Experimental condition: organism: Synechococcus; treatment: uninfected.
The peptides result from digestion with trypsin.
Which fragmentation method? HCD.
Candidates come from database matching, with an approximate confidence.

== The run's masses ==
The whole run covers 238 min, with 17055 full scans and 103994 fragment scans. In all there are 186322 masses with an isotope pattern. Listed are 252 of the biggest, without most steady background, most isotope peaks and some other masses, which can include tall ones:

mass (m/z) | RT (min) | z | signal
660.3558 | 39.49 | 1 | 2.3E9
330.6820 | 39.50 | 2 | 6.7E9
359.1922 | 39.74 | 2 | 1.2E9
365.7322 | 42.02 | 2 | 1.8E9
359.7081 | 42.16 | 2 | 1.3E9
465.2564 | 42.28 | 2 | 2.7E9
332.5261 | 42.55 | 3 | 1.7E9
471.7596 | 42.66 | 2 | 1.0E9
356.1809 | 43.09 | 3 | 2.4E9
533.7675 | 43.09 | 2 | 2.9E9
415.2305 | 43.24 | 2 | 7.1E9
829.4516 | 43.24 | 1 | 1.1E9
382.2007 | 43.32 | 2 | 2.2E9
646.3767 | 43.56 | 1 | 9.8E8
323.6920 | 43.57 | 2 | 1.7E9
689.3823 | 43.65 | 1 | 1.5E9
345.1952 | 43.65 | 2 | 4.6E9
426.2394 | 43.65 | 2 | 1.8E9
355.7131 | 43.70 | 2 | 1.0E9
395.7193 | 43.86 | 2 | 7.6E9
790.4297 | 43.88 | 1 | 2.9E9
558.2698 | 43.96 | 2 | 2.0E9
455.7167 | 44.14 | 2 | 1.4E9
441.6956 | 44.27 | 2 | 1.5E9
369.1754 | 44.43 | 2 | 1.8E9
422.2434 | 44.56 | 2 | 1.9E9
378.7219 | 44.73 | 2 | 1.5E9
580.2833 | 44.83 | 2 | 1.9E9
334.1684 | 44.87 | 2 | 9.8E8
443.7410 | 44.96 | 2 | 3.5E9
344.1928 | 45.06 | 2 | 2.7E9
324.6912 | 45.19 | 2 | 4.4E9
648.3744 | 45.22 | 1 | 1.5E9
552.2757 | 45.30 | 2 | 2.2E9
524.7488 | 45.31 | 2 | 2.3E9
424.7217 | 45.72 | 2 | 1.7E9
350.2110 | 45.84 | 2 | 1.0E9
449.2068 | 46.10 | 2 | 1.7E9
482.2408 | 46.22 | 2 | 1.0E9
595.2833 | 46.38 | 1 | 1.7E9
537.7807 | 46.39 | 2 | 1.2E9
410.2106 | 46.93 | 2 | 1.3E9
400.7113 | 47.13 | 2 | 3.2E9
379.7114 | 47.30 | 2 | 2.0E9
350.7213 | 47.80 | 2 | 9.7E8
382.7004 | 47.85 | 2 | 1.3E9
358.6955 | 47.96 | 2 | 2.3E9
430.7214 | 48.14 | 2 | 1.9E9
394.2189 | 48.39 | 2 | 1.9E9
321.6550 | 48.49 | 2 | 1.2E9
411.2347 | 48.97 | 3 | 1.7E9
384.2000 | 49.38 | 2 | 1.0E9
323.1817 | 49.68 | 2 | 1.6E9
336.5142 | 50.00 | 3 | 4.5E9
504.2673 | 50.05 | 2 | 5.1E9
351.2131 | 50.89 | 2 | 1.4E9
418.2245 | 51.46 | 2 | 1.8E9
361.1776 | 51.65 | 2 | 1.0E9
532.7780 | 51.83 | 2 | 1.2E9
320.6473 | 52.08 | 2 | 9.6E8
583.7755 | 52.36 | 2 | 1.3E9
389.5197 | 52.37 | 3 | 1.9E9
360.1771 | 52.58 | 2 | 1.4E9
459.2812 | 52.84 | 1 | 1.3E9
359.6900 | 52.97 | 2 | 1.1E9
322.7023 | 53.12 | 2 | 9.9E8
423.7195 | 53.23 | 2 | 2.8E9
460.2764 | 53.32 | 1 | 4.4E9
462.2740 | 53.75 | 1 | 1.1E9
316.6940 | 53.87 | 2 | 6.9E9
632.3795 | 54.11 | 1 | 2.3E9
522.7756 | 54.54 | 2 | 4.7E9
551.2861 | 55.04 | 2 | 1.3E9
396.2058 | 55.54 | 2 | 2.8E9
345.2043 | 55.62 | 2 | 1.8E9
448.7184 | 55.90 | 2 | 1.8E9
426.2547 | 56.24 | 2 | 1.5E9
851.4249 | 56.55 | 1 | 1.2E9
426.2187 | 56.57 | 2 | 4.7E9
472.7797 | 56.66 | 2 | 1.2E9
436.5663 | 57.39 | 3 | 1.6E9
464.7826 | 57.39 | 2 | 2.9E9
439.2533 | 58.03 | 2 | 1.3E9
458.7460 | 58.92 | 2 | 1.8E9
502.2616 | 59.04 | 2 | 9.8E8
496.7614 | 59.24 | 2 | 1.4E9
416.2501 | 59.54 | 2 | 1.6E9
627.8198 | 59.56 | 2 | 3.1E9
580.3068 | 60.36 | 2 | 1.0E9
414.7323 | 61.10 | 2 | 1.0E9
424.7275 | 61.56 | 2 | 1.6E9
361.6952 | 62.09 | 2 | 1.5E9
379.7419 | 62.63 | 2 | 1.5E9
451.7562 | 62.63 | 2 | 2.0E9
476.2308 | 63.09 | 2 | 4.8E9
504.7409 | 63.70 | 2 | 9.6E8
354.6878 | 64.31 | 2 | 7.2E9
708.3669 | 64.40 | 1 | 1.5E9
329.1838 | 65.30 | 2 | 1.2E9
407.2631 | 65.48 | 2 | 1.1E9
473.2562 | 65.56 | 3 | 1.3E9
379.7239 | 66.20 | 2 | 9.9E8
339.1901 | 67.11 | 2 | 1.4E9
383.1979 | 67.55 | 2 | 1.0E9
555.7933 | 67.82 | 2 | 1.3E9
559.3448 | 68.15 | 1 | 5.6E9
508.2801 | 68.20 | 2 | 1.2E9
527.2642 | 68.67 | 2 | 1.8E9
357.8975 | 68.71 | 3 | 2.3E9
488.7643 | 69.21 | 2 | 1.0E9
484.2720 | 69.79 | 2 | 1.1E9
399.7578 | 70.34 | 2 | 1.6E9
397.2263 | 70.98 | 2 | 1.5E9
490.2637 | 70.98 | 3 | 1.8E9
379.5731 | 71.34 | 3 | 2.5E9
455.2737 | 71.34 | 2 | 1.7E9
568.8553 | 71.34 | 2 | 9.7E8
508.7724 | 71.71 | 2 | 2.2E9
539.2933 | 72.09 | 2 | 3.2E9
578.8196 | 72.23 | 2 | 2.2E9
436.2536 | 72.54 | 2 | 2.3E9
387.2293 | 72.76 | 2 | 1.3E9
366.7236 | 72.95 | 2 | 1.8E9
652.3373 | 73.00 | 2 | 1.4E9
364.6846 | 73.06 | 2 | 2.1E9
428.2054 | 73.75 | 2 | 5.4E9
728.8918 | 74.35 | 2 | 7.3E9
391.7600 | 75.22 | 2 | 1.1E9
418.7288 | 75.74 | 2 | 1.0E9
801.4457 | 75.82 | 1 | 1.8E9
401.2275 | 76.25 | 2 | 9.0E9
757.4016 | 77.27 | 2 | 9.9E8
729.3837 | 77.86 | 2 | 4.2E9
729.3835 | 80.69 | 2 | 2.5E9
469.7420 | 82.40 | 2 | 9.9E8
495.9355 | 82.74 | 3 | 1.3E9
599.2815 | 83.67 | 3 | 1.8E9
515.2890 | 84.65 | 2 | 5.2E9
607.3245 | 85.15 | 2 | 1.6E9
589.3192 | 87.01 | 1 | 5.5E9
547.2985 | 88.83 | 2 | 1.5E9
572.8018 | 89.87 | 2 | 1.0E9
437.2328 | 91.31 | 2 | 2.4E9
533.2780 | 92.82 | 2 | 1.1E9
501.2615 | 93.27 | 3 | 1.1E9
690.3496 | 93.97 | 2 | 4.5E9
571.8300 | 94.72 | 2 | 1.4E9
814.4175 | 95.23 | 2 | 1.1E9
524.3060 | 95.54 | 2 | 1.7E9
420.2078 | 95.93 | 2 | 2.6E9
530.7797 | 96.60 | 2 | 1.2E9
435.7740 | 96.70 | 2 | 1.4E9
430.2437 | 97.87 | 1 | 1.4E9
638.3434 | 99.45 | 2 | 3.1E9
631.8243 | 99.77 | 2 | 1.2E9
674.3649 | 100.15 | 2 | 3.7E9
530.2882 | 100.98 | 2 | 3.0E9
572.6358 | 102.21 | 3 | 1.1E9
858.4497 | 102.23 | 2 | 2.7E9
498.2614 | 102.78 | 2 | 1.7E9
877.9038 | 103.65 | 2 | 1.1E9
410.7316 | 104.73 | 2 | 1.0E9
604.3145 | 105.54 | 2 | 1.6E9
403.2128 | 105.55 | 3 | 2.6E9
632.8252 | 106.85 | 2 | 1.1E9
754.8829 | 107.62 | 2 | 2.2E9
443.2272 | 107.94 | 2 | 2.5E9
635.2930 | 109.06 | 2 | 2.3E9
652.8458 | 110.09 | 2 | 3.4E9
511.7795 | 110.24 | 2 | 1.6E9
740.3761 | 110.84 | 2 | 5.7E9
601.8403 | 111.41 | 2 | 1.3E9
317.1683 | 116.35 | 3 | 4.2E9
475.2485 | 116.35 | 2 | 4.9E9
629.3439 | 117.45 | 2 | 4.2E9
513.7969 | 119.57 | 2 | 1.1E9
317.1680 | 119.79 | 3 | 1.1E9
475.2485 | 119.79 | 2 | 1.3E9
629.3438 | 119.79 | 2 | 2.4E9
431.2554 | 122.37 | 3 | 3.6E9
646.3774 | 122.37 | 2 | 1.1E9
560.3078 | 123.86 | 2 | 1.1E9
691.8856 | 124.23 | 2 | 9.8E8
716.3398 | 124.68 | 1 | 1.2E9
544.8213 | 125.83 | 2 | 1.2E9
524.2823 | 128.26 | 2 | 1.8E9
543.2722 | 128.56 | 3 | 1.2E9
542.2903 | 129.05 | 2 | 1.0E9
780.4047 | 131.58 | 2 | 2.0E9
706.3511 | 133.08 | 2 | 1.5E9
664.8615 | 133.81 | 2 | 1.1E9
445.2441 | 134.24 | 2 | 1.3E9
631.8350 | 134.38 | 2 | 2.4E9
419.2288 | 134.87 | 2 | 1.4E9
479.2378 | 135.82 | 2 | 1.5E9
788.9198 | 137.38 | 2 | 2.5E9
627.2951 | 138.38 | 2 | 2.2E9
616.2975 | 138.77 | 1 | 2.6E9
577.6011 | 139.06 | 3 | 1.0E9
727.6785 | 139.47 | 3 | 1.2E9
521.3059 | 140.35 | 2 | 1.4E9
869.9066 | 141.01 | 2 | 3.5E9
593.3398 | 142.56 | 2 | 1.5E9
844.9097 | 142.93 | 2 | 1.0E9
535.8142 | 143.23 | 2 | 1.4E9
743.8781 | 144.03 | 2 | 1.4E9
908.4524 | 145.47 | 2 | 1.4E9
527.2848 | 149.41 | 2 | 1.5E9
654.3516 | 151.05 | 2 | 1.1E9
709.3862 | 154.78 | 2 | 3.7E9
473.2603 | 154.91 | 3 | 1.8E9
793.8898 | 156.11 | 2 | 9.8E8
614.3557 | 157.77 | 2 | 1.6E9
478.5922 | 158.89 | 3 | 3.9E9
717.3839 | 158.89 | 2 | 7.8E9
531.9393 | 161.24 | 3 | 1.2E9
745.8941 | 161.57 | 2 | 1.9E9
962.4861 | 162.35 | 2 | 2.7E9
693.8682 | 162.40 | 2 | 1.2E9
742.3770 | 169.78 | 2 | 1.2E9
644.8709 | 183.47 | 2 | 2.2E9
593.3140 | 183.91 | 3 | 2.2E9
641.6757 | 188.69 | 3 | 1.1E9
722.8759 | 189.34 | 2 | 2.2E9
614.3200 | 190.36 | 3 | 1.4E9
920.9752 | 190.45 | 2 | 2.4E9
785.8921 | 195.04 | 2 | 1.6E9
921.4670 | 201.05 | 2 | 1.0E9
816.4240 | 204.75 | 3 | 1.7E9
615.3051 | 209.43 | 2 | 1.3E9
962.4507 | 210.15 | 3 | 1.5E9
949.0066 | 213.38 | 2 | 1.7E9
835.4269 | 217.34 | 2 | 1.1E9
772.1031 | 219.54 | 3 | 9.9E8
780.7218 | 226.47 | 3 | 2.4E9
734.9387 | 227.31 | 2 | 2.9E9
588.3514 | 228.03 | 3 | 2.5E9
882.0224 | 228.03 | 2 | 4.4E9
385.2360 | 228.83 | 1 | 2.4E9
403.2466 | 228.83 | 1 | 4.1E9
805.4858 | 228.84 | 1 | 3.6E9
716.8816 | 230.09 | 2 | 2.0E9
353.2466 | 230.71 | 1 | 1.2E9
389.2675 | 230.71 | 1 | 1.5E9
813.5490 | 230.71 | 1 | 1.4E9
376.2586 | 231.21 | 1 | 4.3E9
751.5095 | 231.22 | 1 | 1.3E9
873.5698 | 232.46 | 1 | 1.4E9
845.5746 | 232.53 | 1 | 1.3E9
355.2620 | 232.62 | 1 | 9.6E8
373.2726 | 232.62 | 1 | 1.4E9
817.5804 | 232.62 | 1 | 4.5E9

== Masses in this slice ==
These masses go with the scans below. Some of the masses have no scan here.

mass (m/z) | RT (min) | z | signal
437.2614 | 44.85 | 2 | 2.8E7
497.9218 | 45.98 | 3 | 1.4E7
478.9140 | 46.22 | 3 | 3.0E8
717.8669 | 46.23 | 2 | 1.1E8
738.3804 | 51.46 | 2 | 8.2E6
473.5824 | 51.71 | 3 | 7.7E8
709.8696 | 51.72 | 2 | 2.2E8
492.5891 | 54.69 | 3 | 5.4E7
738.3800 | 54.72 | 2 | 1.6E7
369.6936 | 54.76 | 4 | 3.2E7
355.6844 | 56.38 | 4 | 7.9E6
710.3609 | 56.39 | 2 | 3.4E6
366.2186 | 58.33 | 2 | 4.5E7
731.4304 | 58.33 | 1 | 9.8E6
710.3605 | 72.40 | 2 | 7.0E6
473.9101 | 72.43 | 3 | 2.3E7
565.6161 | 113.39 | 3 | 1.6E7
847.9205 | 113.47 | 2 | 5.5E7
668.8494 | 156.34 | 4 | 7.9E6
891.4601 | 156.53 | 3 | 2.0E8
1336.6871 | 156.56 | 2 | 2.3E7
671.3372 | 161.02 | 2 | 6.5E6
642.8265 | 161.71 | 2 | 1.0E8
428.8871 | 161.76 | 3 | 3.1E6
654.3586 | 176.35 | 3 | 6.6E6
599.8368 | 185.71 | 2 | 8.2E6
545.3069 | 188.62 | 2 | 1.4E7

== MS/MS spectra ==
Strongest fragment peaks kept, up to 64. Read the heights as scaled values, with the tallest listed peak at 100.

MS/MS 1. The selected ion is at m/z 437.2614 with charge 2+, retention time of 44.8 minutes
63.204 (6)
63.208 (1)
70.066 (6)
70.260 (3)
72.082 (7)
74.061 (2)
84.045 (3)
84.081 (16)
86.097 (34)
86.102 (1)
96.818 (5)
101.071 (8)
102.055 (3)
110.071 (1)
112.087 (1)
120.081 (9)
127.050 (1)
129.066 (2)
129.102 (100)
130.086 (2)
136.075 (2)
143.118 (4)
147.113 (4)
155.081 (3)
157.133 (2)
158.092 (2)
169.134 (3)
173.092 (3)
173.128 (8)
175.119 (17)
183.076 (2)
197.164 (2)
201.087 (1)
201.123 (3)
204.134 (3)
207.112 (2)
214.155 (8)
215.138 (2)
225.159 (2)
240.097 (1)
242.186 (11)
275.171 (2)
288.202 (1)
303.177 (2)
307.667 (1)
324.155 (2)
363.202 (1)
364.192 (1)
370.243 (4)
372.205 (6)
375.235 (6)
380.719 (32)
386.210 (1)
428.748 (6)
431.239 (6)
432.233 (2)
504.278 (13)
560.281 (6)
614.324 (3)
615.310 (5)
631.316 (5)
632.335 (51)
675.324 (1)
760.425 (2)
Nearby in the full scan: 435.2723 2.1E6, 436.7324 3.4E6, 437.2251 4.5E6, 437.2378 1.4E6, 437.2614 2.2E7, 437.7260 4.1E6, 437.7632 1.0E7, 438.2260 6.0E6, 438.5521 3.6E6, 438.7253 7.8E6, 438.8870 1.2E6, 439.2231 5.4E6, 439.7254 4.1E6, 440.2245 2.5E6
Putative IDs:
1) LKQESLR, probability 99%
Fragment ions: 632.335 -> y5, 86.097 -> immonium L/I, 380.719 -> y6 2+, 175.119 -> y1, 84.081 -> immonium K-NH3, 504.278 -> y4, 242.186 -> b2, 101.071 -> immonium Q, 173.128 -> internal SL-CO, 375.235 -> y3, 372.205 -> y6-NH3 2+, 428.748 -> prec-NH3 2+, 615.310 -> y5-NH3, 370.243 -> b3, 614.324 -> y5-H2O, 84.045 -> immonium E-H2O, 102.055 -> immonium E, 201.123 -> internal SL, 225.159 -> b2-NH3, 760.425 -> y6, 158.092 -> y1-NH3, 307.667 -> y5-H2O 2+, 288.202 -> y2, 112.087 -> immonium R-NH3

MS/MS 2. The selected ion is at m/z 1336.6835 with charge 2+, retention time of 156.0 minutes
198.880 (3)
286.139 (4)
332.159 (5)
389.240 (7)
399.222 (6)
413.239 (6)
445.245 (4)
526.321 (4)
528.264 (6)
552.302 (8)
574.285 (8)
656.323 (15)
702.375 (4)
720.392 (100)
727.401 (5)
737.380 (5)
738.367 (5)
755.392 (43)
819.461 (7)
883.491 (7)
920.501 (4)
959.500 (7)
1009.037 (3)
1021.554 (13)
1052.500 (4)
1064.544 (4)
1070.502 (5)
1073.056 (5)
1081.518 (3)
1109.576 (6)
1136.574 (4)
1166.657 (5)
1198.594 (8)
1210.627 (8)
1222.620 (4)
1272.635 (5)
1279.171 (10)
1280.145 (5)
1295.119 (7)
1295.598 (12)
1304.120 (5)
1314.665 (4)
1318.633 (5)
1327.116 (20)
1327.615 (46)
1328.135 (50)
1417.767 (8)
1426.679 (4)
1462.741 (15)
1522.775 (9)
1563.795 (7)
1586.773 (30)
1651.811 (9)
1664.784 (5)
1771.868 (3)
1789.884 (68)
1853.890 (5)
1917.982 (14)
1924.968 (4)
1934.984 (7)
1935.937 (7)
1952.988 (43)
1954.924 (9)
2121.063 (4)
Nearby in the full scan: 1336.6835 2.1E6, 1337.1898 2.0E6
Putative IDs:
1) DLGIEQVKPETPTQDTTVPAYLEK, probability 99%
Fragment ions: 720.392 -> y6, 1789.884 -> y16, 755.392 -> b7, 1952.988 -> b18, 1462.741 -> y13, 656.323 -> b6, 1917.982 -> y17, 1021.554 -> y9, 1279.171 -> y23 2+, 1651.811 -> b15, 1210.627 -> b11, 574.285 -> internal PAYLE, 552.302 -> y4, 1934.984 -> b18-H2O, 959.500 -> y17 2+, 883.491 -> b8, 389.240 -> y3, 819.461 -> y7, 1563.795 -> y14, 1935.937 -> b18-NH3, 413.239 -> internal LGIE, 1109.576 -> b10, 399.222 -> b4, 528.264 -> b5, 727.401 -> a7, 737.380 -> b7-H2O, 738.367 -> b7-NH3, 1073.056 -> y19 2+, 332.159 -> internal PAY, 1853.890 -> b17, 1136.574 -> y10, 1064.544 -> y19-NH3 2+, 1222.620 -> y22 2+, 702.375 -> y6-H2O, 445.245 -> internal PAYL, 286.139 -> b3, 2121.063 -> b20, 920.501 -> y8, 1771.868 -> y16-H2O, 1009.037 -> y18 2+

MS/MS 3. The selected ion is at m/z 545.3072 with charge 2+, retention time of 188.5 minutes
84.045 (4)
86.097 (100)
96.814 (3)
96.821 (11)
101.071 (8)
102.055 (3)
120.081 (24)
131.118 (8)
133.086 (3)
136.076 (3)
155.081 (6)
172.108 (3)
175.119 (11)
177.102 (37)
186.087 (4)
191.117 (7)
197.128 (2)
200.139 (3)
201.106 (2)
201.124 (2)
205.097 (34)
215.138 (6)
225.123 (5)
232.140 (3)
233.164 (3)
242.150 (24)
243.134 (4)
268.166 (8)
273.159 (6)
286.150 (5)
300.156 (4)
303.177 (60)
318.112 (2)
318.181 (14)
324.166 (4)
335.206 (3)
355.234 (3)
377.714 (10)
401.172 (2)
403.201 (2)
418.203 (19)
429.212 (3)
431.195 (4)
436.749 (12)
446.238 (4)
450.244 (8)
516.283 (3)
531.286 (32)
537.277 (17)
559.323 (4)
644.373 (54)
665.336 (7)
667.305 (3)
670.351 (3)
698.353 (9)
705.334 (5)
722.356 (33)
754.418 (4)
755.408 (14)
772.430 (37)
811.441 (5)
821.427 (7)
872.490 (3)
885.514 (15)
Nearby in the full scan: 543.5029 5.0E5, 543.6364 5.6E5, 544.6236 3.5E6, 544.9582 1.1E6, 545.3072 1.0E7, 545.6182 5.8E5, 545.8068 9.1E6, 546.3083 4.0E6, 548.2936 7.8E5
Putative IDs:
1) GFLQLLDQR, probability 99%
Fragment ions: 86.097 -> immonium L/I, 303.177 -> y2, 644.373 -> y5, 177.102 -> a2, 772.430 -> y6, 205.097 -> b2, 531.286 -> y4, 242.150 -> internal LQ, 120.081 -> immonium F, 418.203 -> y3, 885.514 -> y7, 755.408 -> y6-NH3, 318.181 -> b3, 175.119 -> y1, 377.714 -> y6-H2O 2+, 101.071 -> immonium Q, 286.150 -> y2-NH3, 754.418 -> y6-H2O, 559.323 -> b5, 84.045 -> immonium Q-NH3, 446.238 -> b4, 429.212 -> b4-NH3, 355.234 -> internal LQL

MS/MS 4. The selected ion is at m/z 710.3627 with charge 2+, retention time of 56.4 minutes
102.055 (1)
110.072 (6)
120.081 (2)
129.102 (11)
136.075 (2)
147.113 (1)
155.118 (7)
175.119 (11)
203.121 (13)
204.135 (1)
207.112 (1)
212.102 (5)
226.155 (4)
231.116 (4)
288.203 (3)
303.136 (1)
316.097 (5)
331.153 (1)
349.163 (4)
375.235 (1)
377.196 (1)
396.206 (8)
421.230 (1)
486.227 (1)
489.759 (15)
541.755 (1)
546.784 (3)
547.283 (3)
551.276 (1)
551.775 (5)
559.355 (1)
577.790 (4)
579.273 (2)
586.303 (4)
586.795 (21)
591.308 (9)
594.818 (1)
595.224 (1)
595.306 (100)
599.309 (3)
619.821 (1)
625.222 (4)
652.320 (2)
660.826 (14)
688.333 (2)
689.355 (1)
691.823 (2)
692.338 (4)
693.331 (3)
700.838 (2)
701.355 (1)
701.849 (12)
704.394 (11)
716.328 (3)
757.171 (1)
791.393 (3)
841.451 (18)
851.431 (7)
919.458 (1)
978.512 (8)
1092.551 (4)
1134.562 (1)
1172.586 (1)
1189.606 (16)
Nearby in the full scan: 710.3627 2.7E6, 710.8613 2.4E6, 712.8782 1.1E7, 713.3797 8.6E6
Putative IDs:
1) VMPNHHLSQ(+0.98)TVR, probability 98%
Fragment ions: 595.306 -> y10 2+, 586.795 -> y10-NH3 2+, 841.451 -> y7, 1189.606 -> y10, 489.759 -> y8 2+, 660.826 -> y11 2+, 203.121 -> a2, 701.849 -> prec-NH3 2+, 175.119 -> y1, 704.394 -> y6, 591.308 -> y5, 978.512 -> y8, 110.072 -> immonium H, 212.102 -> internal PN, 586.303 -> y10-H2O 2+, 349.163 -> internal PNH, 1092.551 -> y9, 231.116 -> b2, 547.283 -> y9 2+ iso1, 599.309 -> internal PNHHL, 546.784 -> y9 2+, 716.328 -> b6, 579.273 -> b5, 688.333 -> a6, 652.320 -> y11-NH3 2+, 375.235 -> y3, 1172.586 -> y10-NH3, 701.355 -> prec-H2O 2+, 551.276 -> a5, 421.230 -> y7 2+

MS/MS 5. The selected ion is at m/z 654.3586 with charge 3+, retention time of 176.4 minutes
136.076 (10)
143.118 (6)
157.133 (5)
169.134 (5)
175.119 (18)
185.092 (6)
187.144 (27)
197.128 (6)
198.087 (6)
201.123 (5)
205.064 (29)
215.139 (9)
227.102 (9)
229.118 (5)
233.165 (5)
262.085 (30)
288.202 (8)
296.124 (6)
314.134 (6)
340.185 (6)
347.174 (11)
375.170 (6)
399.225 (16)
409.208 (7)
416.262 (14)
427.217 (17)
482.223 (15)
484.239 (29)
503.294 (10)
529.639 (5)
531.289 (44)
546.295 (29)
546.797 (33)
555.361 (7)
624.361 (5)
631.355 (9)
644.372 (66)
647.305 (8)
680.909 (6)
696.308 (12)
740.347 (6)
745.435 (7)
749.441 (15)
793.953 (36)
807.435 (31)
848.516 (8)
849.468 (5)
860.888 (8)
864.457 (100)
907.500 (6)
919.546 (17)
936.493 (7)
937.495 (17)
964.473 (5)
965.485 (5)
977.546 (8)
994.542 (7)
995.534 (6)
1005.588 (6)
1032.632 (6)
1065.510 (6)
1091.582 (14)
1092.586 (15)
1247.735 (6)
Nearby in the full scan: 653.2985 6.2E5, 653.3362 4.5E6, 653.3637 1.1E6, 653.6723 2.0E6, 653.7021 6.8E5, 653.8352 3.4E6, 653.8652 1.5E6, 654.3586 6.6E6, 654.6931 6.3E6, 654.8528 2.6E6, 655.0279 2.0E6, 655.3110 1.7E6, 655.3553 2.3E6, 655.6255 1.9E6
Putative IDs:
1) M(+15.99)GGLPEINTIAVGHGPLLR, probability 99%
Fragment ions: 793.953 -> y15 2+, 262.085 -> b3, 205.064 -> b2, 175.119 -> y1, 919.546 -> y9, 749.441 -> y7, 347.174 -> a4, 848.516 -> y8, 288.202 -> y2, 555.361 -> y5, 375.170 -> b4, 680.909 -> y13 2+, 198.087 -> b3-CH4SO, 1032.632 -> y10, 340.185 -> internal LPE, 624.361 -> y12 2+

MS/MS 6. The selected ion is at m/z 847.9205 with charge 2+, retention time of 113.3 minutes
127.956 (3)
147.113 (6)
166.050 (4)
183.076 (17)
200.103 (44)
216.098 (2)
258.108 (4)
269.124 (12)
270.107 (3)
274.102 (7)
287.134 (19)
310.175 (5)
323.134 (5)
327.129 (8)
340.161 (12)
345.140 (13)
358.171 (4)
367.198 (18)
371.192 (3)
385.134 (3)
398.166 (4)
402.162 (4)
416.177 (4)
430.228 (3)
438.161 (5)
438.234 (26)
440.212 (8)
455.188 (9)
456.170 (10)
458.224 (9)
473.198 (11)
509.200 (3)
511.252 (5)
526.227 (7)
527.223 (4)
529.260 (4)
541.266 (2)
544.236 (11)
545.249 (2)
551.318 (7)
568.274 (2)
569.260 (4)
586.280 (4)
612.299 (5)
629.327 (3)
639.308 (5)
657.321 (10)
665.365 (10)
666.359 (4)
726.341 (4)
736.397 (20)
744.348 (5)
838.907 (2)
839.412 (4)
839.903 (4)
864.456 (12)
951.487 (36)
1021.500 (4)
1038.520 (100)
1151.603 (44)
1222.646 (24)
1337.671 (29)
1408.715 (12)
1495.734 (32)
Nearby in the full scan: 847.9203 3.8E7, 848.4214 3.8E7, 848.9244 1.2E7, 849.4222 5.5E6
Putative IDs:
1) AQSADALSSQANIAGYK, probability 99%
Fragment ions: 1038.520 -> y10, 200.103 -> b2, 1151.603 -> y11, 951.487 -> y9, 1495.734 -> y15, 1337.671 -> y13, 438.234 -> y4, 1222.646 -> y12, 736.397 -> y7, 287.134 -> b3, 367.198 -> y3, 183.076 -> b2-NH3, 345.140 -> internal SADA, 1408.715 -> y14, 864.456 -> y8, 269.124 -> b3-H2O, 340.161 -> b4-H2O, 473.198 -> b5, 544.236 -> b6, 657.321 -> b7, 665.365 -> y6, 456.170 -> b5-NH3, 455.188 -> b5-H2O, 551.318 -> y5, 274.102 -> internal SAD, 526.227 -> b6-H2O, 147.113 -> y1, 639.308 -> b7-H2O, 310.175 -> y2, 744.348 -> b8, 511.252 -> y10-NH3 2+, 839.412 -> prec-NH3 2+, 1021.500 -> y10-NH3, 726.341 -> b8-H2O, 258.108 -> internal ADA, 402.162 -> internal QSAD, 358.171 -> b4, 270.107 -> b3-NH3, 371.192 -> internal ADAL, 629.327 -> a7, 838.907 -> prec-H2O 2+, 216.098 -> internal QS

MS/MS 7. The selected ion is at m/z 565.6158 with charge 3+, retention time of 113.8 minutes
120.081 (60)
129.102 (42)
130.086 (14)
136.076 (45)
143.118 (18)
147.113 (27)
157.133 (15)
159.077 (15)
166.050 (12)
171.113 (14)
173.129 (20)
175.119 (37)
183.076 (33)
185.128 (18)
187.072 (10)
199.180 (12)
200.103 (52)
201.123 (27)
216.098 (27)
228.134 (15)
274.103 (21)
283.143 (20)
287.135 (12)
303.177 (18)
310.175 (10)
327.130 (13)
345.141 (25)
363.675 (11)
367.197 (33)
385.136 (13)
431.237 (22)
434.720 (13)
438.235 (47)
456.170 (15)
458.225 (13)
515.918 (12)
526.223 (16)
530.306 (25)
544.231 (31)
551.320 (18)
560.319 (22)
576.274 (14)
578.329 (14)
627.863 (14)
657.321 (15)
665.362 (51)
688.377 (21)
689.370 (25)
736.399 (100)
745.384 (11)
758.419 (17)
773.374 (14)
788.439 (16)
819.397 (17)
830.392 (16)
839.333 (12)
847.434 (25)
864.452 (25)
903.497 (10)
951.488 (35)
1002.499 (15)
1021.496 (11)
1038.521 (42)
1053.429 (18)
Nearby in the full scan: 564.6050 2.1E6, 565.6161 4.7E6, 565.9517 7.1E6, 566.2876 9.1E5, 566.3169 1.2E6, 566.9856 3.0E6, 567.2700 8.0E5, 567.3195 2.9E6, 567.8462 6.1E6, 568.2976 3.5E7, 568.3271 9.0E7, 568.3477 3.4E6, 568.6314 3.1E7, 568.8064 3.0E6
Same neutral mass as scan 6, in a different charge state and at about the same time. Shared peaks include scan 6's y3, y4, y5, y6, y7, y8, y9 and y10.
Putative IDs:
1) AQSADALSSQANIAGYK, probability 99%
Fragment ions: 736.399 -> y7, 200.103 -> b2, 665.362 -> y6, 438.235 -> y4, 136.076 -> immonium Y, 129.102 -> y1-H2O, 1038.521 -> y10, 951.488 -> y9, 183.076 -> b2-NH3, 367.197 -> y3, 544.231 -> b6, 201.123 -> internal LS, 216.098 -> internal QS, 147.113 -> y1, 864.452 -> y8, 345.141 -> internal SADA, 847.434 -> y8-NH3, 274.103 -> internal SAD, 173.129 -> internal LS-CO, 185.128 -> internal AL, 551.320 -> y5, 526.223 -> b6-H2O, 159.077 -> internal SA, 657.321 -> b7, 228.134 -> internal NI, 157.133 -> internal AL-CO, 456.170 -> b5-NH3, 130.086 -> y1-NH3, 287.135 -> b3, 1021.496 -> y10-NH3, 187.072 -> internal AD, 310.175 -> y2

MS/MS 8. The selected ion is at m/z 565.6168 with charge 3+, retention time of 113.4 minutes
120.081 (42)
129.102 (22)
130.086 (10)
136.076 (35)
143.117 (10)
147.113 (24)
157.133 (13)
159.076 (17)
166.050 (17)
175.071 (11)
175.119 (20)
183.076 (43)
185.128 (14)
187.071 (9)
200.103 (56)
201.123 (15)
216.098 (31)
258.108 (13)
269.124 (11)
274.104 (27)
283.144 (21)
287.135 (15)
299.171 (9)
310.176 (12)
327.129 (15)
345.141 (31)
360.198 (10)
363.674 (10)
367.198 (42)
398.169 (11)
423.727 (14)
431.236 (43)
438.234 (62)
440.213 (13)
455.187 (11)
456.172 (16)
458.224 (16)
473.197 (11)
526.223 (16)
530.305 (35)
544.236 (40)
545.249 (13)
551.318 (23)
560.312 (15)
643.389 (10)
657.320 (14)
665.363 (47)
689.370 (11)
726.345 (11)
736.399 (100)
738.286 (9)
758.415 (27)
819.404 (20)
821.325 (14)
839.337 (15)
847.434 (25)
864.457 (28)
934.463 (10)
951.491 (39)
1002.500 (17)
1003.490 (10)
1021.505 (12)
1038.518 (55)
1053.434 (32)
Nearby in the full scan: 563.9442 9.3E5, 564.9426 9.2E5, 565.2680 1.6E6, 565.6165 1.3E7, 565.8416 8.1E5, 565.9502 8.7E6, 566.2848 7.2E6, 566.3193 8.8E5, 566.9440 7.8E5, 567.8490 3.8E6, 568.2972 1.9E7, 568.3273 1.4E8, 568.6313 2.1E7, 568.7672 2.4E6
Same neutral mass as scan 6, at another charge and at about the same time. The peaks in common include scan 6's y3, y4, y5, y6, y7, y8, y9 and y10.
Putative IDs:
1) AQSADALSSQANIAGYK, probability 99%
Fragment ions: 736.399 -> y7, 438.234 -> y4, 200.103 -> b2, 1038.518 -> y10, 665.363 -> y6, 183.076 -> b2-NH3, 367.198 -> y3, 544.236 -> b6, 951.491 -> y9, 136.076 -> immonium Y, 345.141 -> internal SADA, 216.098 -> internal QS, 864.457 -> y8, 274.104 -> internal SAD, 847.434 -> y8-NH3, 147.113 -> y1, 551.318 -> y5, 129.102 -> y1-H2O, 159.076 -> internal SA, 456.172 -> b5-NH3, 526.223 -> b6-H2O, 201.123 -> internal LS, 287.135 -> b3, 185.128 -> internal AL, 657.320 -> b7, 157.133 -> internal AL-CO, 258.108 -> internal ADA, 310.176 -> y2, 473.197 -> b5, 726.345 -> b8-H2O, 455.187 -> b5-H2O, 175.071 -> internal SS, 269.124 -> b3-H2O, 130.086 -> y1-NH3, 934.463 -> y9-NH3, 187.071 -> internal AD, 299.171 -> internal ANI

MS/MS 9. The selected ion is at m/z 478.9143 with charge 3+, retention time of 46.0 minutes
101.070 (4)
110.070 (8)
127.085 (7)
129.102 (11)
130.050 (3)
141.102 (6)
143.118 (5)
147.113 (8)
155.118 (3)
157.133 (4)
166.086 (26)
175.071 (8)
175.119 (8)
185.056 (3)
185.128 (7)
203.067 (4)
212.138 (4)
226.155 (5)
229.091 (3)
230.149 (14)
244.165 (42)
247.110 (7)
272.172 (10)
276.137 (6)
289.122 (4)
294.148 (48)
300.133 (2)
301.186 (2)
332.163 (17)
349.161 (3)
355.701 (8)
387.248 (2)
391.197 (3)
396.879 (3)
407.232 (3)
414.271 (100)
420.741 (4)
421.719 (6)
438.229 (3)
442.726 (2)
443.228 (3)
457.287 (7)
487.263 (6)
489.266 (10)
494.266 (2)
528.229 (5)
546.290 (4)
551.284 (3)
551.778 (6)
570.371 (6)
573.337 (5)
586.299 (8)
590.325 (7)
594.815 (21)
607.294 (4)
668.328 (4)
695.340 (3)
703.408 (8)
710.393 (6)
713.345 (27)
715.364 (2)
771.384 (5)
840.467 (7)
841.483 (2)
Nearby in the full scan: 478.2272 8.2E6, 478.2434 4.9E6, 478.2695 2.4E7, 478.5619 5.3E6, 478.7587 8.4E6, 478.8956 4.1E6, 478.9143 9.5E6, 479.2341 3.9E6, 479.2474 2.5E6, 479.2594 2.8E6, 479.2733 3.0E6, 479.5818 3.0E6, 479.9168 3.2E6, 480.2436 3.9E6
Putative IDs:
1) VM(+15.99)PNHHLSQTVR, probability 99%
Fragment ions: 594.815 -> y10 2+, 489.266 -> y8 2+, 110.070 -> immonium H, 175.119 -> y1, 703.408 -> y6, 586.299 -> y10-NH3 2+, 247.110 -> b2, 840.467 -> y7, 590.325 -> y5, 668.328 -> y11 2+, 546.290 -> y9 2+, 420.741 -> y7 2+, 101.070 -> immonium Q, 396.879 -> y10 3+

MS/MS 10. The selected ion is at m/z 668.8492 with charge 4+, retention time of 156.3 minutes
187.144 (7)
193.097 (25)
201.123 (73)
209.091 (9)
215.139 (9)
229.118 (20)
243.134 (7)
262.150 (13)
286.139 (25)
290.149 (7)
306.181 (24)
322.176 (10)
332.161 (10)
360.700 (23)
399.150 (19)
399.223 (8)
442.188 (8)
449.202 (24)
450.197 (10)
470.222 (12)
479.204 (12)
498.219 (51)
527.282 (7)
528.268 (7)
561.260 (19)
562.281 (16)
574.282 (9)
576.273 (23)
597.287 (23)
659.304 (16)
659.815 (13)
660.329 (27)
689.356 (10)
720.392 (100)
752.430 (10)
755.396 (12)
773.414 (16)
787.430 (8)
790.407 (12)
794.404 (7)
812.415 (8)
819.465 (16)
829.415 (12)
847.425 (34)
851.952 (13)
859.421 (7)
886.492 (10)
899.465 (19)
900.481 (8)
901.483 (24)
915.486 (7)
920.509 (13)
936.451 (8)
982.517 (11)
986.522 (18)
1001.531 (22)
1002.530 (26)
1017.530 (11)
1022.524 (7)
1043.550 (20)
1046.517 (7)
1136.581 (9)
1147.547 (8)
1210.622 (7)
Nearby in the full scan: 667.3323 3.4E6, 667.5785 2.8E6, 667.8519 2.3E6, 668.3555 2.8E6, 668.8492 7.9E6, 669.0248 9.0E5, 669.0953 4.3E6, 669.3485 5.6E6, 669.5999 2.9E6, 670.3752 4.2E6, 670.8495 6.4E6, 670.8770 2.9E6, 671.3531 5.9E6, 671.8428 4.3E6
The same neutral mass as scan 2, in a different charge state and at about the same time. The peaks in common include scan 2's b4, b5, b7, b11, y6, y7, y8 and y10.
Putative IDs:
1) DLGIEQVKPETPTQDTTVPAYLEK, probability 90%
Fragment ions: 720.392 -> y6, 201.123 -> a2, 286.139 -> b3, 360.700 -> y6 2+, 229.118 -> b2, 819.465 -> y7, 920.509 -> y8, 755.396 -> b7, 332.161 -> internal PAY, 1136.581 -> y10, 399.223 -> b4, 1210.622 -> b11, 528.268 -> b5
Further peaks fit a co-eluting peptide: KLPADLNYAGIGTLSNEAR (3+), giving 576.273 -> y5, 689.356 -> y6, 752.430 -> b7, 790.407 -> y7, 847.425 -> y8, 1017.530 -> y10, 1043.550 -> b10

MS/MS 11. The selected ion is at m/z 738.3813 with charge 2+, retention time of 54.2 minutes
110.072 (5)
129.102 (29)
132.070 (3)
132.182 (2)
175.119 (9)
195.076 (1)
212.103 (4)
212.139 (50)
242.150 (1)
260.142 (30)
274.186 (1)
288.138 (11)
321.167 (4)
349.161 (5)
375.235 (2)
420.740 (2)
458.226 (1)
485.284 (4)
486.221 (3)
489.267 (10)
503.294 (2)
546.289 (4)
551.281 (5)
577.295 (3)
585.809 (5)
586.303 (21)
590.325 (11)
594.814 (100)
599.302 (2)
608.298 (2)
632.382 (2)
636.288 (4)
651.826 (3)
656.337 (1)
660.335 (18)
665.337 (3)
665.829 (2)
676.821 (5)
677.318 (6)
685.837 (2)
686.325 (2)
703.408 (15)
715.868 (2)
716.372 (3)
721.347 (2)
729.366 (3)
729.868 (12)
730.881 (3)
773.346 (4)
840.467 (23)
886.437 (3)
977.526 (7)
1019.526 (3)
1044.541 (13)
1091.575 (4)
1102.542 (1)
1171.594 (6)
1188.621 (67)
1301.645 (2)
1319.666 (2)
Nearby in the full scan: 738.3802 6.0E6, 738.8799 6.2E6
Relative to scan 9, the neutral mass is about 41.03 Da heavier. Shared peaks include that scan's y1, y5, y6, y7, y7 2+, y8 2+, y9 2+ and y10 2+. Shifted by that mass: that scan's b2 to 288.138.
Putative IDs:
1) (+57.02)-VMPNHHLSQTVR, probability 85%
Fragment ions: 594.814 -> y10 2+, 1188.621 -> y10, 260.142 -> a2, 129.102 -> a1, 840.467 -> y7, 586.303 -> y10-NH3 2+, 660.335 -> y11 2+, 703.408 -> y6, 729.868 -> prec-NH3 2+, 590.325 -> y5, 288.138 -> b2, 489.267 -> y8 2+, 175.119 -> y1, 977.526 -> y8, 1171.594 -> y10-NH3, 349.161 -> internal PNH, 110.072 -> immonium H, 585.809 -> y10-H2O 2+, 212.103 -> internal PN, 773.346 -> b6, 485.284 -> y4-H2O, 546.289 -> y9 2+, 1091.575 -> y9, 636.288 -> b5, 486.221 -> internal PNHH, 651.826 -> y11-NH3 2+, 886.437 -> b7, 420.740 -> y7 2+, 599.302 -> internal PNHHL, 503.294 -> y4, 375.235 -> y3, 1319.666 -> y11, 608.298 -> a5, 1301.645 -> b11, 274.186 -> y2

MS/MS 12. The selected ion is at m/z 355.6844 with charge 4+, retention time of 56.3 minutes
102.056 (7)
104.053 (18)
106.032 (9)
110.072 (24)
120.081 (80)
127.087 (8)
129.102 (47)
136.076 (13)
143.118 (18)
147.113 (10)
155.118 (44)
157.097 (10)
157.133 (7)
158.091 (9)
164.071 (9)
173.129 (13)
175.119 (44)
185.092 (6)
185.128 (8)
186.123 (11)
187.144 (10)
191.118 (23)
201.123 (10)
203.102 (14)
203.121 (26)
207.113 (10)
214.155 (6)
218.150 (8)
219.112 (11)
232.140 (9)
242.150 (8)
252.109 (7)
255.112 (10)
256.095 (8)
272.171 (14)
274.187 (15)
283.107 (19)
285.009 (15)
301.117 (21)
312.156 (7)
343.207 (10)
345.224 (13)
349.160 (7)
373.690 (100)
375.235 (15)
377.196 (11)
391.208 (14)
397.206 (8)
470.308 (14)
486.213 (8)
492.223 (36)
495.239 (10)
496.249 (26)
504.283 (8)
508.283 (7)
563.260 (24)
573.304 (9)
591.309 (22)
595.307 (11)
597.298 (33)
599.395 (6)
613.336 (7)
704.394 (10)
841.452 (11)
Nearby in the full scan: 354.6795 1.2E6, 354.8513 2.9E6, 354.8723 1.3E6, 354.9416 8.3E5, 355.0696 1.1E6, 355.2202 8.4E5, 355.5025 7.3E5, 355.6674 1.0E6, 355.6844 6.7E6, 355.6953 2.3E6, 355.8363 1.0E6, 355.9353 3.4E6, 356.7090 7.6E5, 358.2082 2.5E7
The same neutral mass as scan 4, at another charge and at about the same time. Shared peaks include that scan's y1, y3, y5, y6, y7 and y10 2+.
Putative IDs:
1) VMPNHHLSQ(+0.98)TVR, probability 99%
Fragment ions: 175.119 -> y1, 203.121 -> a2, 110.072 -> immonium H, 591.309 -> y5, 104.053 -> immonium M, 274.187 -> y2, 375.235 -> y3, 595.307 -> y10 2+, 841.452 -> y7, 704.394 -> y6, 573.304 -> y5-H2O, 158.091 -> y1-NH3, 504.283 -> y4, 397.206 -> y10 3+, 349.160 -> internal PNH

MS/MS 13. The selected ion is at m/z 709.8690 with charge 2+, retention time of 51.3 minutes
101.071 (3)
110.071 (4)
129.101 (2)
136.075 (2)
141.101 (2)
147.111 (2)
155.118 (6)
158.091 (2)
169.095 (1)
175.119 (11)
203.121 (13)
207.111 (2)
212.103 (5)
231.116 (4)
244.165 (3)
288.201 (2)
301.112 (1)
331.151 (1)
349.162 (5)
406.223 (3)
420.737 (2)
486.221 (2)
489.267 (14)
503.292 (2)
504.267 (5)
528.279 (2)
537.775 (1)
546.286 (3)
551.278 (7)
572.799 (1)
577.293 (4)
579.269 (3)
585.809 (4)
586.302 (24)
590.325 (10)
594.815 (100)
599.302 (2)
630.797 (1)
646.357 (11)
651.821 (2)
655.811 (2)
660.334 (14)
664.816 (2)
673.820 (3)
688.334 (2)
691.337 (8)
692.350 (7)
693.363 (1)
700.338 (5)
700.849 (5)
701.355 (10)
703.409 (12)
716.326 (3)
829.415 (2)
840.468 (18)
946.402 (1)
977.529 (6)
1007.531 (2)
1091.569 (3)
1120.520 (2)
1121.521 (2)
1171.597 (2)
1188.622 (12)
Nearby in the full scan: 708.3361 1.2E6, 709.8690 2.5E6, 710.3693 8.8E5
Compared with scan 11, this peptide measures about 57.02 Da lighter. Recurring here: that scan's y7 2+, y8, y8 2+, y9, y9 2+, y10, y10 2+ and y11 2+. Shifted by that mass: scan 11's b2 to 231.116, b5 to 579.269, b6 to 716.326, b7 to 829.415.
Putative IDs:
1) VMPNHHLSQTVR, probability 99%
Fragment ions: 594.815 -> y10 2+, 586.302 -> y10-NH3 2+, 840.468 -> y7, 489.267 -> y8 2+, 660.334 -> y11 2+, 203.121 -> a2, 1188.622 -> y10, 703.409 -> y6, 175.119 -> y1, 701.355 -> prec-NH3 2+, 590.325 -> y5, 551.278 -> a5, 977.529 -> y8, 212.103 -> internal PN, 349.162 -> internal PNH, 585.809 -> y10-H2O 2+, 231.116 -> b2, 110.071 -> immonium H, 546.286 -> y9 2+, 101.071 -> immonium Q, 716.326 -> b6, 579.269 -> b5, 1091.569 -> y9, 486.221 -> internal PNHH, 1171.597 -> y10-NH3, 688.334 -> a6, 599.302 -> internal PNHHL, 829.415 -> b7, 420.737 -> y7 2+, 503.292 -> y4, 651.821 -> y11-NH3 2+, 158.091 -> y1-NH3, 537.775 -> y9-NH3 2+

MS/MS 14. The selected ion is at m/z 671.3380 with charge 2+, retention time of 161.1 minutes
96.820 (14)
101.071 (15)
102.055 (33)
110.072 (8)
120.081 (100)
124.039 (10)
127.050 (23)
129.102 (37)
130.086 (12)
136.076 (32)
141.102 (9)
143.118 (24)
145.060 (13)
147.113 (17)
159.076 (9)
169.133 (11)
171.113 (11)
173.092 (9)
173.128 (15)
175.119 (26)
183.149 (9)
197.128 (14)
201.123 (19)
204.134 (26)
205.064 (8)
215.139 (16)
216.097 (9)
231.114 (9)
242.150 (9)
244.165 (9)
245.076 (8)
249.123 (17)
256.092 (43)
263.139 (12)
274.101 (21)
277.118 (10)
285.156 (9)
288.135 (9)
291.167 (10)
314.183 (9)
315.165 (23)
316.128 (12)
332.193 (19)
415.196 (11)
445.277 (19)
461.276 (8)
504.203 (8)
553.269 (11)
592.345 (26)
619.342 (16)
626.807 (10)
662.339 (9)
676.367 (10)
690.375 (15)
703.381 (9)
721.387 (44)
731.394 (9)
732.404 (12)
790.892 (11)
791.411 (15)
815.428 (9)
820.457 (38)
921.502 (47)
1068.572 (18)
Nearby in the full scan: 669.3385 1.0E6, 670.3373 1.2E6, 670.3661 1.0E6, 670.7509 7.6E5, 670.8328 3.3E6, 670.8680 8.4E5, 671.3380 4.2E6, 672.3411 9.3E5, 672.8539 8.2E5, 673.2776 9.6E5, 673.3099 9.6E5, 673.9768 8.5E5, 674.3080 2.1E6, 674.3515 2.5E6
Putative IDs: no reliable match

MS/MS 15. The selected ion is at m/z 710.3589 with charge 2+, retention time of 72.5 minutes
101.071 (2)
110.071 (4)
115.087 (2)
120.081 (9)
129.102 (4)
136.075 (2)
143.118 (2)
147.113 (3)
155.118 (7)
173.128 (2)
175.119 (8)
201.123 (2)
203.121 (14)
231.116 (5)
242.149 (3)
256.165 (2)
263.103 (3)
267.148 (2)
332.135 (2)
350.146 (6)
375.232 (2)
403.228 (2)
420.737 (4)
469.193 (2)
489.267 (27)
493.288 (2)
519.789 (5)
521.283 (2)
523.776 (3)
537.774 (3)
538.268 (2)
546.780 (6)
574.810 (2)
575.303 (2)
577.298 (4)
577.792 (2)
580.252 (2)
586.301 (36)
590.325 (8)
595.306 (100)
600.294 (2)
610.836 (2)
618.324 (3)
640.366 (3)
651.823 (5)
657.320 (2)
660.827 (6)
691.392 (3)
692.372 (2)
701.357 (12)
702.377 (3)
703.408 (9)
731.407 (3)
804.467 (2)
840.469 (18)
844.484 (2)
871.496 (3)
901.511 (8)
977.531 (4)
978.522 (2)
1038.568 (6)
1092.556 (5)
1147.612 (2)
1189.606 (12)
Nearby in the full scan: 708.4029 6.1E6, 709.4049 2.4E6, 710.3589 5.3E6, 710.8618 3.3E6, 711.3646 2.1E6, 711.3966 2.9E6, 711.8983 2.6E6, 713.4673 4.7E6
Same neutral mass as scan 12, in a different charge state, but 16 min later. A modification may sit on another residue here, which would move the fragments between the two sites. The peaks in common include scan 12's y1, y3 and y10 2+.
Putative IDs:
1) VMPN(+0.98)HHLSQTVR, probability 99%
Fragment ions: 595.306 -> y10 2+, 586.301 -> y10-H2O 2+, 489.267 -> y8 2+, 840.469 -> y7, 203.121 -> a2, 701.357 -> prec-H2O 2+, 1189.606 -> y10, 703.408 -> y6, 175.119 -> y1, 590.325 -> y5, 660.827 -> y11 2+, 546.780 -> y9 2+, 350.146 -> internal PN(+0.98)H, 651.823 -> y11-H2O 2+, 231.116 -> b2, 1092.556 -> y9, 977.531 -> y8, 420.737 -> y7 2+, 110.071 -> immonium H, 537.774 -> y9-H2O 2+, 580.252 -> b5, 173.128 -> internal LS-CO, 201.123 -> internal LS, 538.268 -> y9-NH3 2+, 375.232 -> y3, 101.071 -> immonium Q

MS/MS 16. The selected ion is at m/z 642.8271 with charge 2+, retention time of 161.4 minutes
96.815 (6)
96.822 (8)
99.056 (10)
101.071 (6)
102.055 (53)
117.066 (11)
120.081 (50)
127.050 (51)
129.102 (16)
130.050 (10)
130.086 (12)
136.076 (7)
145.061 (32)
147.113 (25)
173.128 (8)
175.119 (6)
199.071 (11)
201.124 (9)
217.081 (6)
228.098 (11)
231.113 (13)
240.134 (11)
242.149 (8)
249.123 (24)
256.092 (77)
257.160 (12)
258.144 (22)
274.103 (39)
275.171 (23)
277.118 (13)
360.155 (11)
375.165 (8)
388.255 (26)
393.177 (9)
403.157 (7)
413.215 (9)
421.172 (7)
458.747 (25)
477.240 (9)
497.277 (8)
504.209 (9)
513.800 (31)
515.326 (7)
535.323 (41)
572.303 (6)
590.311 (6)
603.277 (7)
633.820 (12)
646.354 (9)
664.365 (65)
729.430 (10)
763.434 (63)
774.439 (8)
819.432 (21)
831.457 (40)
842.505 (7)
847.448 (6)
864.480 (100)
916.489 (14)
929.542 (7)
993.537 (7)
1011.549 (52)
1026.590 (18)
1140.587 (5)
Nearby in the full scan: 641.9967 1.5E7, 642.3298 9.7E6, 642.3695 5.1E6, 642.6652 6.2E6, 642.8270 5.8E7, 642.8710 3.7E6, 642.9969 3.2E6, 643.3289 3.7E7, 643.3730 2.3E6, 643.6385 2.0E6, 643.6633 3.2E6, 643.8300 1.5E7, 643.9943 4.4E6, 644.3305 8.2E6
Putative IDs:
1) GSEFTVEFLQK, probability 99%
Fragment ions: 864.480 -> y7, 256.092 -> b3-H2O, 664.365 -> y5, 763.434 -> y6, 102.055 -> immonium E, 1011.549 -> y8, 127.050 -> b2-H2O, 120.081 -> immonium F, 535.323 -> y4, 274.103 -> b3, 145.061 -> b2, 388.255 -> y3, 147.113 -> y1, 249.123 -> internal FT, 275.171 -> y2, 258.144 -> y2-NH3, 129.102 -> y1-H2O, 277.118 -> internal EF, 231.113 -> internal FT-H2O, 633.820 -> prec-H2O 2+, 130.086 -> y1-NH3, 257.160 -> y2-H2O, 199.071 -> internal SE-H2O, 117.066 -> a2, 201.124 -> internal TV, 646.354 -> y5-H2O, 393.177 -> a4, 504.209 -> b5-H2O, 173.128 -> internal TV-CO, 497.277 -> y8-H2O 2+, 242.149 -> internal LQ, 421.172 -> b4, 403.157 -> b4-H2O, 993.537 -> y8-H2O, 603.277 -> b6-H2O, 217.081 -> internal SE, 847.448 -> y7-NH3, 101.071 -> immonium Q, 1140.587 -> y9

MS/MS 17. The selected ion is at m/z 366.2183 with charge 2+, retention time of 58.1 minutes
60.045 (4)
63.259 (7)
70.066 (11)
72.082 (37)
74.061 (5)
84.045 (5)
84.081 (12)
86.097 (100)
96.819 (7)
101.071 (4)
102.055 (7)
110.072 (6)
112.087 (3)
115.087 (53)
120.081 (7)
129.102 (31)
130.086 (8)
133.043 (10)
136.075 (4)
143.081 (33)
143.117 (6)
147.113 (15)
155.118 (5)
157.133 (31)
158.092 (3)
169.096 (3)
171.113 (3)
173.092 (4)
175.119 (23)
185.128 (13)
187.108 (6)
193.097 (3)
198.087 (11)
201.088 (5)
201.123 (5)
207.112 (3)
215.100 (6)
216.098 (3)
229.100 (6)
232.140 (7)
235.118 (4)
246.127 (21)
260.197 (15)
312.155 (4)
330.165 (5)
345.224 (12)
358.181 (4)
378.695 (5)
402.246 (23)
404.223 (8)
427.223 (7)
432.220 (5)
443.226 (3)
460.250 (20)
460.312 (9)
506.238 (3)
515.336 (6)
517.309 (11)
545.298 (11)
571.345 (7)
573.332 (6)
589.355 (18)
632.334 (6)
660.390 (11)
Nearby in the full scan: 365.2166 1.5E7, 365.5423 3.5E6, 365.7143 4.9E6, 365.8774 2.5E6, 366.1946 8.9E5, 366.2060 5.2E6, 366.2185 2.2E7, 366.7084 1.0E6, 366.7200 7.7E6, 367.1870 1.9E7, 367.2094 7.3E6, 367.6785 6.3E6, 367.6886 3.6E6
Putative IDs:
1) AAESILK, probability 98%
Fragment ions: 86.097 -> immonium L/I, 115.087 -> a2, 143.081 -> b2, 129.102 -> y1-H2O, 589.355 -> y5, 260.197 -> y2, 147.113 -> y1, 84.081 -> immonium K-NH3, 660.390 -> y6, 460.312 -> y4, 130.086 -> y1-NH3, 571.345 -> y5-H2O, 102.055 -> immonium E, 84.045 -> immonium E-H2O, 330.165 -> internal ESI, 312.155 -> internal ESI-H2O, 60.045 -> immonium S

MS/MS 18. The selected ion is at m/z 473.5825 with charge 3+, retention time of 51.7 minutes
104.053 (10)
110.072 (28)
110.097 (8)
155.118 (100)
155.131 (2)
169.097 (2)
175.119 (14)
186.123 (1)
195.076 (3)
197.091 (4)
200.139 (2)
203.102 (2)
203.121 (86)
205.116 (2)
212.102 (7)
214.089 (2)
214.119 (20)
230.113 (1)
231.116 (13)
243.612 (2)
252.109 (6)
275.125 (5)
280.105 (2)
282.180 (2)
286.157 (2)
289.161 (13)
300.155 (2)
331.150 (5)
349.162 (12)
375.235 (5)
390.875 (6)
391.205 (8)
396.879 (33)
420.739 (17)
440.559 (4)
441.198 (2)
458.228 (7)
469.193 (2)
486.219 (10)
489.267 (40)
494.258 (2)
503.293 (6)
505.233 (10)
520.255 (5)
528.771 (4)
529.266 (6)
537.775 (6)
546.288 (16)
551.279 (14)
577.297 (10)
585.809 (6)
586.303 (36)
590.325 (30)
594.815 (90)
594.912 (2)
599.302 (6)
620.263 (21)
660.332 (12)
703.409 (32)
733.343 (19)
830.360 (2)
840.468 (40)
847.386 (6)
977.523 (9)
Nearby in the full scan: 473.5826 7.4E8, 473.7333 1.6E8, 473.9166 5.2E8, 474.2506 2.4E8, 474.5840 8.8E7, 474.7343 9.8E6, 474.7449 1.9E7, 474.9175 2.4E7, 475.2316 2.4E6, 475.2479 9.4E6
The same neutral mass as scan 13, at another charge and at about the same time. Shared peaks include that scan's y6, y7, y7 2+, y8, y8 2+, y9 2+, y10 2+ and y11 2+.
Putative IDs:
1) VMPNHHLSQTVR, probability 99%
Fragment ions: 594.815 -> y10 2+, 203.121 -> a2, 840.468 -> y7, 489.267 -> y8 2+, 586.303 -> y10-NH3 2+, 396.879 -> y10 3+, 703.409 -> y6, 590.325 -> y5, 110.072 -> immonium H, 420.739 -> y7 2+, 546.288 -> y9 2+, 175.119 -> y1, 231.116 -> b2, 349.162 -> internal PNH, 660.332 -> y11 2+, 104.053 -> immonium M, 486.219 -> internal PNHH, 977.523 -> y8, 212.102 -> internal PN, 585.809 -> y10-H2O 2+, 599.302 -> internal PNHHL, 252.109 -> internal NH, 537.775 -> y9-NH3 2+, 503.293 -> y4, 275.125 -> internal HH, 375.235 -> y3, 440.559 -> y11 3+, 230.113 -> internal QT
Further peaks fit a co-eluting peptide: VNIDTDNR (2+), giving 214.119 -> b2, 289.161 -> y2, 505.233 -> y4, 620.263 -> y5, 733.343 -> y6, 847.386 -> y7

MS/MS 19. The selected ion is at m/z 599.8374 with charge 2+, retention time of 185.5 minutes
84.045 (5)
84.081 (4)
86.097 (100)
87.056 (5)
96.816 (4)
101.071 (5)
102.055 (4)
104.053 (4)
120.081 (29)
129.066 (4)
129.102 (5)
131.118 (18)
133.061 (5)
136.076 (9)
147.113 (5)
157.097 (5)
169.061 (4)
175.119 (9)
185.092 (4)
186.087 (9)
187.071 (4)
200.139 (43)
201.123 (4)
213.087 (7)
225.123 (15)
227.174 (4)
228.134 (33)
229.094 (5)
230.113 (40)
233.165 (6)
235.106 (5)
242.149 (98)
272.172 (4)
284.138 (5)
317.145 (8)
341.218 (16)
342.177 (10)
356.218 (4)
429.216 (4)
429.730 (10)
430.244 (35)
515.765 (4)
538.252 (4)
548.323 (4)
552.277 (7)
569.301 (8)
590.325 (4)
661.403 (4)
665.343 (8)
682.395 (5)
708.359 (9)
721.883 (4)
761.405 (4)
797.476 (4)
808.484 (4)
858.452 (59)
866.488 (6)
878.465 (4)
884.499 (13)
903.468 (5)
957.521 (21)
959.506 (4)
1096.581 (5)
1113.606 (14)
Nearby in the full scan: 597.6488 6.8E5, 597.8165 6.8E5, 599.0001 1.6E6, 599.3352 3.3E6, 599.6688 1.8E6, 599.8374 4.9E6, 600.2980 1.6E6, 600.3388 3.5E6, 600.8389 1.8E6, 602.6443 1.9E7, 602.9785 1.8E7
Putative IDs:
1) LQVPSMLPWK, probability 99%
Fragment ions: 86.097 -> immonium L/I, 242.149 -> b2, 858.452 -> y7, 200.139 -> internal QV-CO, 430.244 -> y3, 228.134 -> internal QV, 957.521 -> y8, 341.218 -> b3, 225.123 -> b2-NH3, 429.730 -> y7 2+, 84.045 -> immonium Q-NH3, 284.138 -> internal PW, 129.102 -> y1-H2O, 157.097 -> internal PS-CO, 147.113 -> y1, 101.071 -> immonium Q, 185.092 -> internal PS, 429.216 -> internal PSML, 104.053 -> immonium M, 761.405 -> y6, 84.081 -> immonium K-NH3

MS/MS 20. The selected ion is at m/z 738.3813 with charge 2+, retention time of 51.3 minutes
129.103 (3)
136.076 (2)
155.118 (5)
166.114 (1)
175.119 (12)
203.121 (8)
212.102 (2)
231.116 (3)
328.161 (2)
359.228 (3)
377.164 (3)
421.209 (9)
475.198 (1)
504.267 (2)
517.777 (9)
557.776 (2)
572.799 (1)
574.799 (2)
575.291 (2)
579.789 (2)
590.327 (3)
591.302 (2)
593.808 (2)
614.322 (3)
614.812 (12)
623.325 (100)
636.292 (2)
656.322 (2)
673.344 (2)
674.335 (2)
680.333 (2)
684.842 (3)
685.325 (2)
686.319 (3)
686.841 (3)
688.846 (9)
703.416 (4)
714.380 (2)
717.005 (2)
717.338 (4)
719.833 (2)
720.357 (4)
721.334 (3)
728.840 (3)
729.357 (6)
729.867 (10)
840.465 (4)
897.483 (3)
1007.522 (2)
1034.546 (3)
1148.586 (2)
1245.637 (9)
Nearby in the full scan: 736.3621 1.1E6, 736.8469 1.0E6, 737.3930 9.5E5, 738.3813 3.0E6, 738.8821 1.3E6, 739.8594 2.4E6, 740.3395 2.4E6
The same precursor as scan 11, but 3 min earlier. A modification may sit on another residue here, which would move the fragments between the two sites. Recurring here: scan 11's b5, y1, y5, y6 and y7.
Putative IDs:
1) VMPNH(+57.02)HLSQTVR, probability 70%
Fragment ions: 623.325 -> y10 2+, 614.812 -> y10-NH3 2+, 175.119 -> y1, 729.867 -> prec-NH3 2+, 517.777 -> y8 2+, 1245.637 -> y10, 688.846 -> y11 2+, 203.121 -> a2, 703.416 -> y6, 840.465 -> y7, 590.327 -> y5, 231.116 -> b2, 1034.546 -> y8, 614.322 -> y10-H2O 2+, 680.333 -> y11-NH3 2+, 212.102 -> internal PN, 1148.586 -> y9, 636.292 -> b5, 574.799 -> y9 2+, 656.322 -> internal PNH(+57.02)HL

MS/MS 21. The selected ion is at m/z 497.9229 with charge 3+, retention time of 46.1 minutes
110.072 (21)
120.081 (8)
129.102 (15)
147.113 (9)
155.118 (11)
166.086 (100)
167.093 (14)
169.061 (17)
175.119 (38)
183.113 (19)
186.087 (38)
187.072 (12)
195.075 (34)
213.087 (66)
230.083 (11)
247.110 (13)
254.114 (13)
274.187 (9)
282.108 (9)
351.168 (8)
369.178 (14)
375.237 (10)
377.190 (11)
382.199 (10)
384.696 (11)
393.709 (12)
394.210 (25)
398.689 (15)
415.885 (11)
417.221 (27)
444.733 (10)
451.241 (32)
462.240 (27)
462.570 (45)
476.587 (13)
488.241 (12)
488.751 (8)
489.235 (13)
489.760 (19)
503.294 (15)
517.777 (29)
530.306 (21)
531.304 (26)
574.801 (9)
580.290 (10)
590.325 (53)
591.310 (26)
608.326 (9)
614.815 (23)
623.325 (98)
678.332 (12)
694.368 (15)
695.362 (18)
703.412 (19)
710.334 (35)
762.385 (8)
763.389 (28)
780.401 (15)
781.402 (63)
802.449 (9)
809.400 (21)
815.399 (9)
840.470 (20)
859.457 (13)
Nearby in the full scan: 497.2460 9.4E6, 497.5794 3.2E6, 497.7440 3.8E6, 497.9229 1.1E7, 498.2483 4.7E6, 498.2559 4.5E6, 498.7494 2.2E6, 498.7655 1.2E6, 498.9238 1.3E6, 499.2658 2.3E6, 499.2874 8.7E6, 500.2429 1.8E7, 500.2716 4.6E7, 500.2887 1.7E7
Compared with scan 9, the neutral mass is about 57.03 Da heavier. Recurring here: scan 9's b2, y1, y5, y6 and y7. Shifted by that mass, divided by the ion's charge: scan 9's y8 2+ to 517.777, y9 2+ to 574.801, y10 2+ to 623.325, y10 3+ to 415.885.
Putative IDs:
1) VM(+15.99)PNH(+57.02)HLSQTVR, probability 70%
Fragment ions: 623.325 -> y10 2+, 590.325 -> y5, 175.119 -> y1, 517.777 -> y8 2+, 394.210 -> b4-CH4SO, 614.815 -> y10-NH3 2+, 110.072 -> immonium H, 840.470 -> y7, 183.113 -> b2-CH4SO, 703.412 -> y6, 503.294 -> y4, 476.587 -> prec-CH4SO 3+, 247.110 -> b2, 415.885 -> y10 3+, 375.237 -> y3, 274.187 -> y2, 574.801 -> y9 2+

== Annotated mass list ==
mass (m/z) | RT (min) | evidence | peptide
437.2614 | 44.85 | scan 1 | LKQESLR
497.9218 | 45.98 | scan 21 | VM(+15.99)PNH(+57.02)HLSQTVR (uncertain)
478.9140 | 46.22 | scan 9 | VM(+15.99)PNHHLSQTVR
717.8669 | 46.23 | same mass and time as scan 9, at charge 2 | VM(+15.99)PNHHLSQTVR
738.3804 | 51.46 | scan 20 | VMPNH(+57.02)HLSQTVR (uncertain)
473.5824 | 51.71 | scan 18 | VMPNHHLSQTVR
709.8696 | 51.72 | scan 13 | VMPNHHLSQTVR
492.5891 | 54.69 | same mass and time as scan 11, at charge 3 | (+57.02)-VMPNHHLSQTVR
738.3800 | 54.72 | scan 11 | (+57.02)-VMPNHHLSQTVR
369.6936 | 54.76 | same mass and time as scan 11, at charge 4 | (+57.02)-VMPNHHLSQTVR
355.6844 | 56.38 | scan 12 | VMPNHHLSQ(+0.98)TVR
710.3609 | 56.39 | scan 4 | VMPNHHLSQ(+0.98)TVR
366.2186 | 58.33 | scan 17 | AAESILK
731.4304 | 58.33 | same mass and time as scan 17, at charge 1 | AAESILK
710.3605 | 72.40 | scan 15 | VMPN(+0.98)HHLSQTVR
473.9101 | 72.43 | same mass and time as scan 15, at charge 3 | VMPN(+0.98)HHLSQTVR
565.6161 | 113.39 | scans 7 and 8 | AQSADALSSQANIAGYK
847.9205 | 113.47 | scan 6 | AQSADALSSQANIAGYK
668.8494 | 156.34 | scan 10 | DLGIEQVKPETPTQDTTVPAYLEK
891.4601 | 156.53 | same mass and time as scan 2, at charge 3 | DLGIEQVKPETPTQDTTVPAYLEK
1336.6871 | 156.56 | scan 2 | DLGIEQVKPETPTQDTTVPAYLEK
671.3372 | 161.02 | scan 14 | not assigned
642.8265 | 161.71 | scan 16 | GSEFTVEFLQK
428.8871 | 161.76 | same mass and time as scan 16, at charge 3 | GSEFTVEFLQK
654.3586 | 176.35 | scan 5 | M(+15.99)GGLPEINTIAVGHGPLLR
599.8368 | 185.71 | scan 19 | LQVPSMLPWK
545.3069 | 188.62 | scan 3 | GFLQLLDQR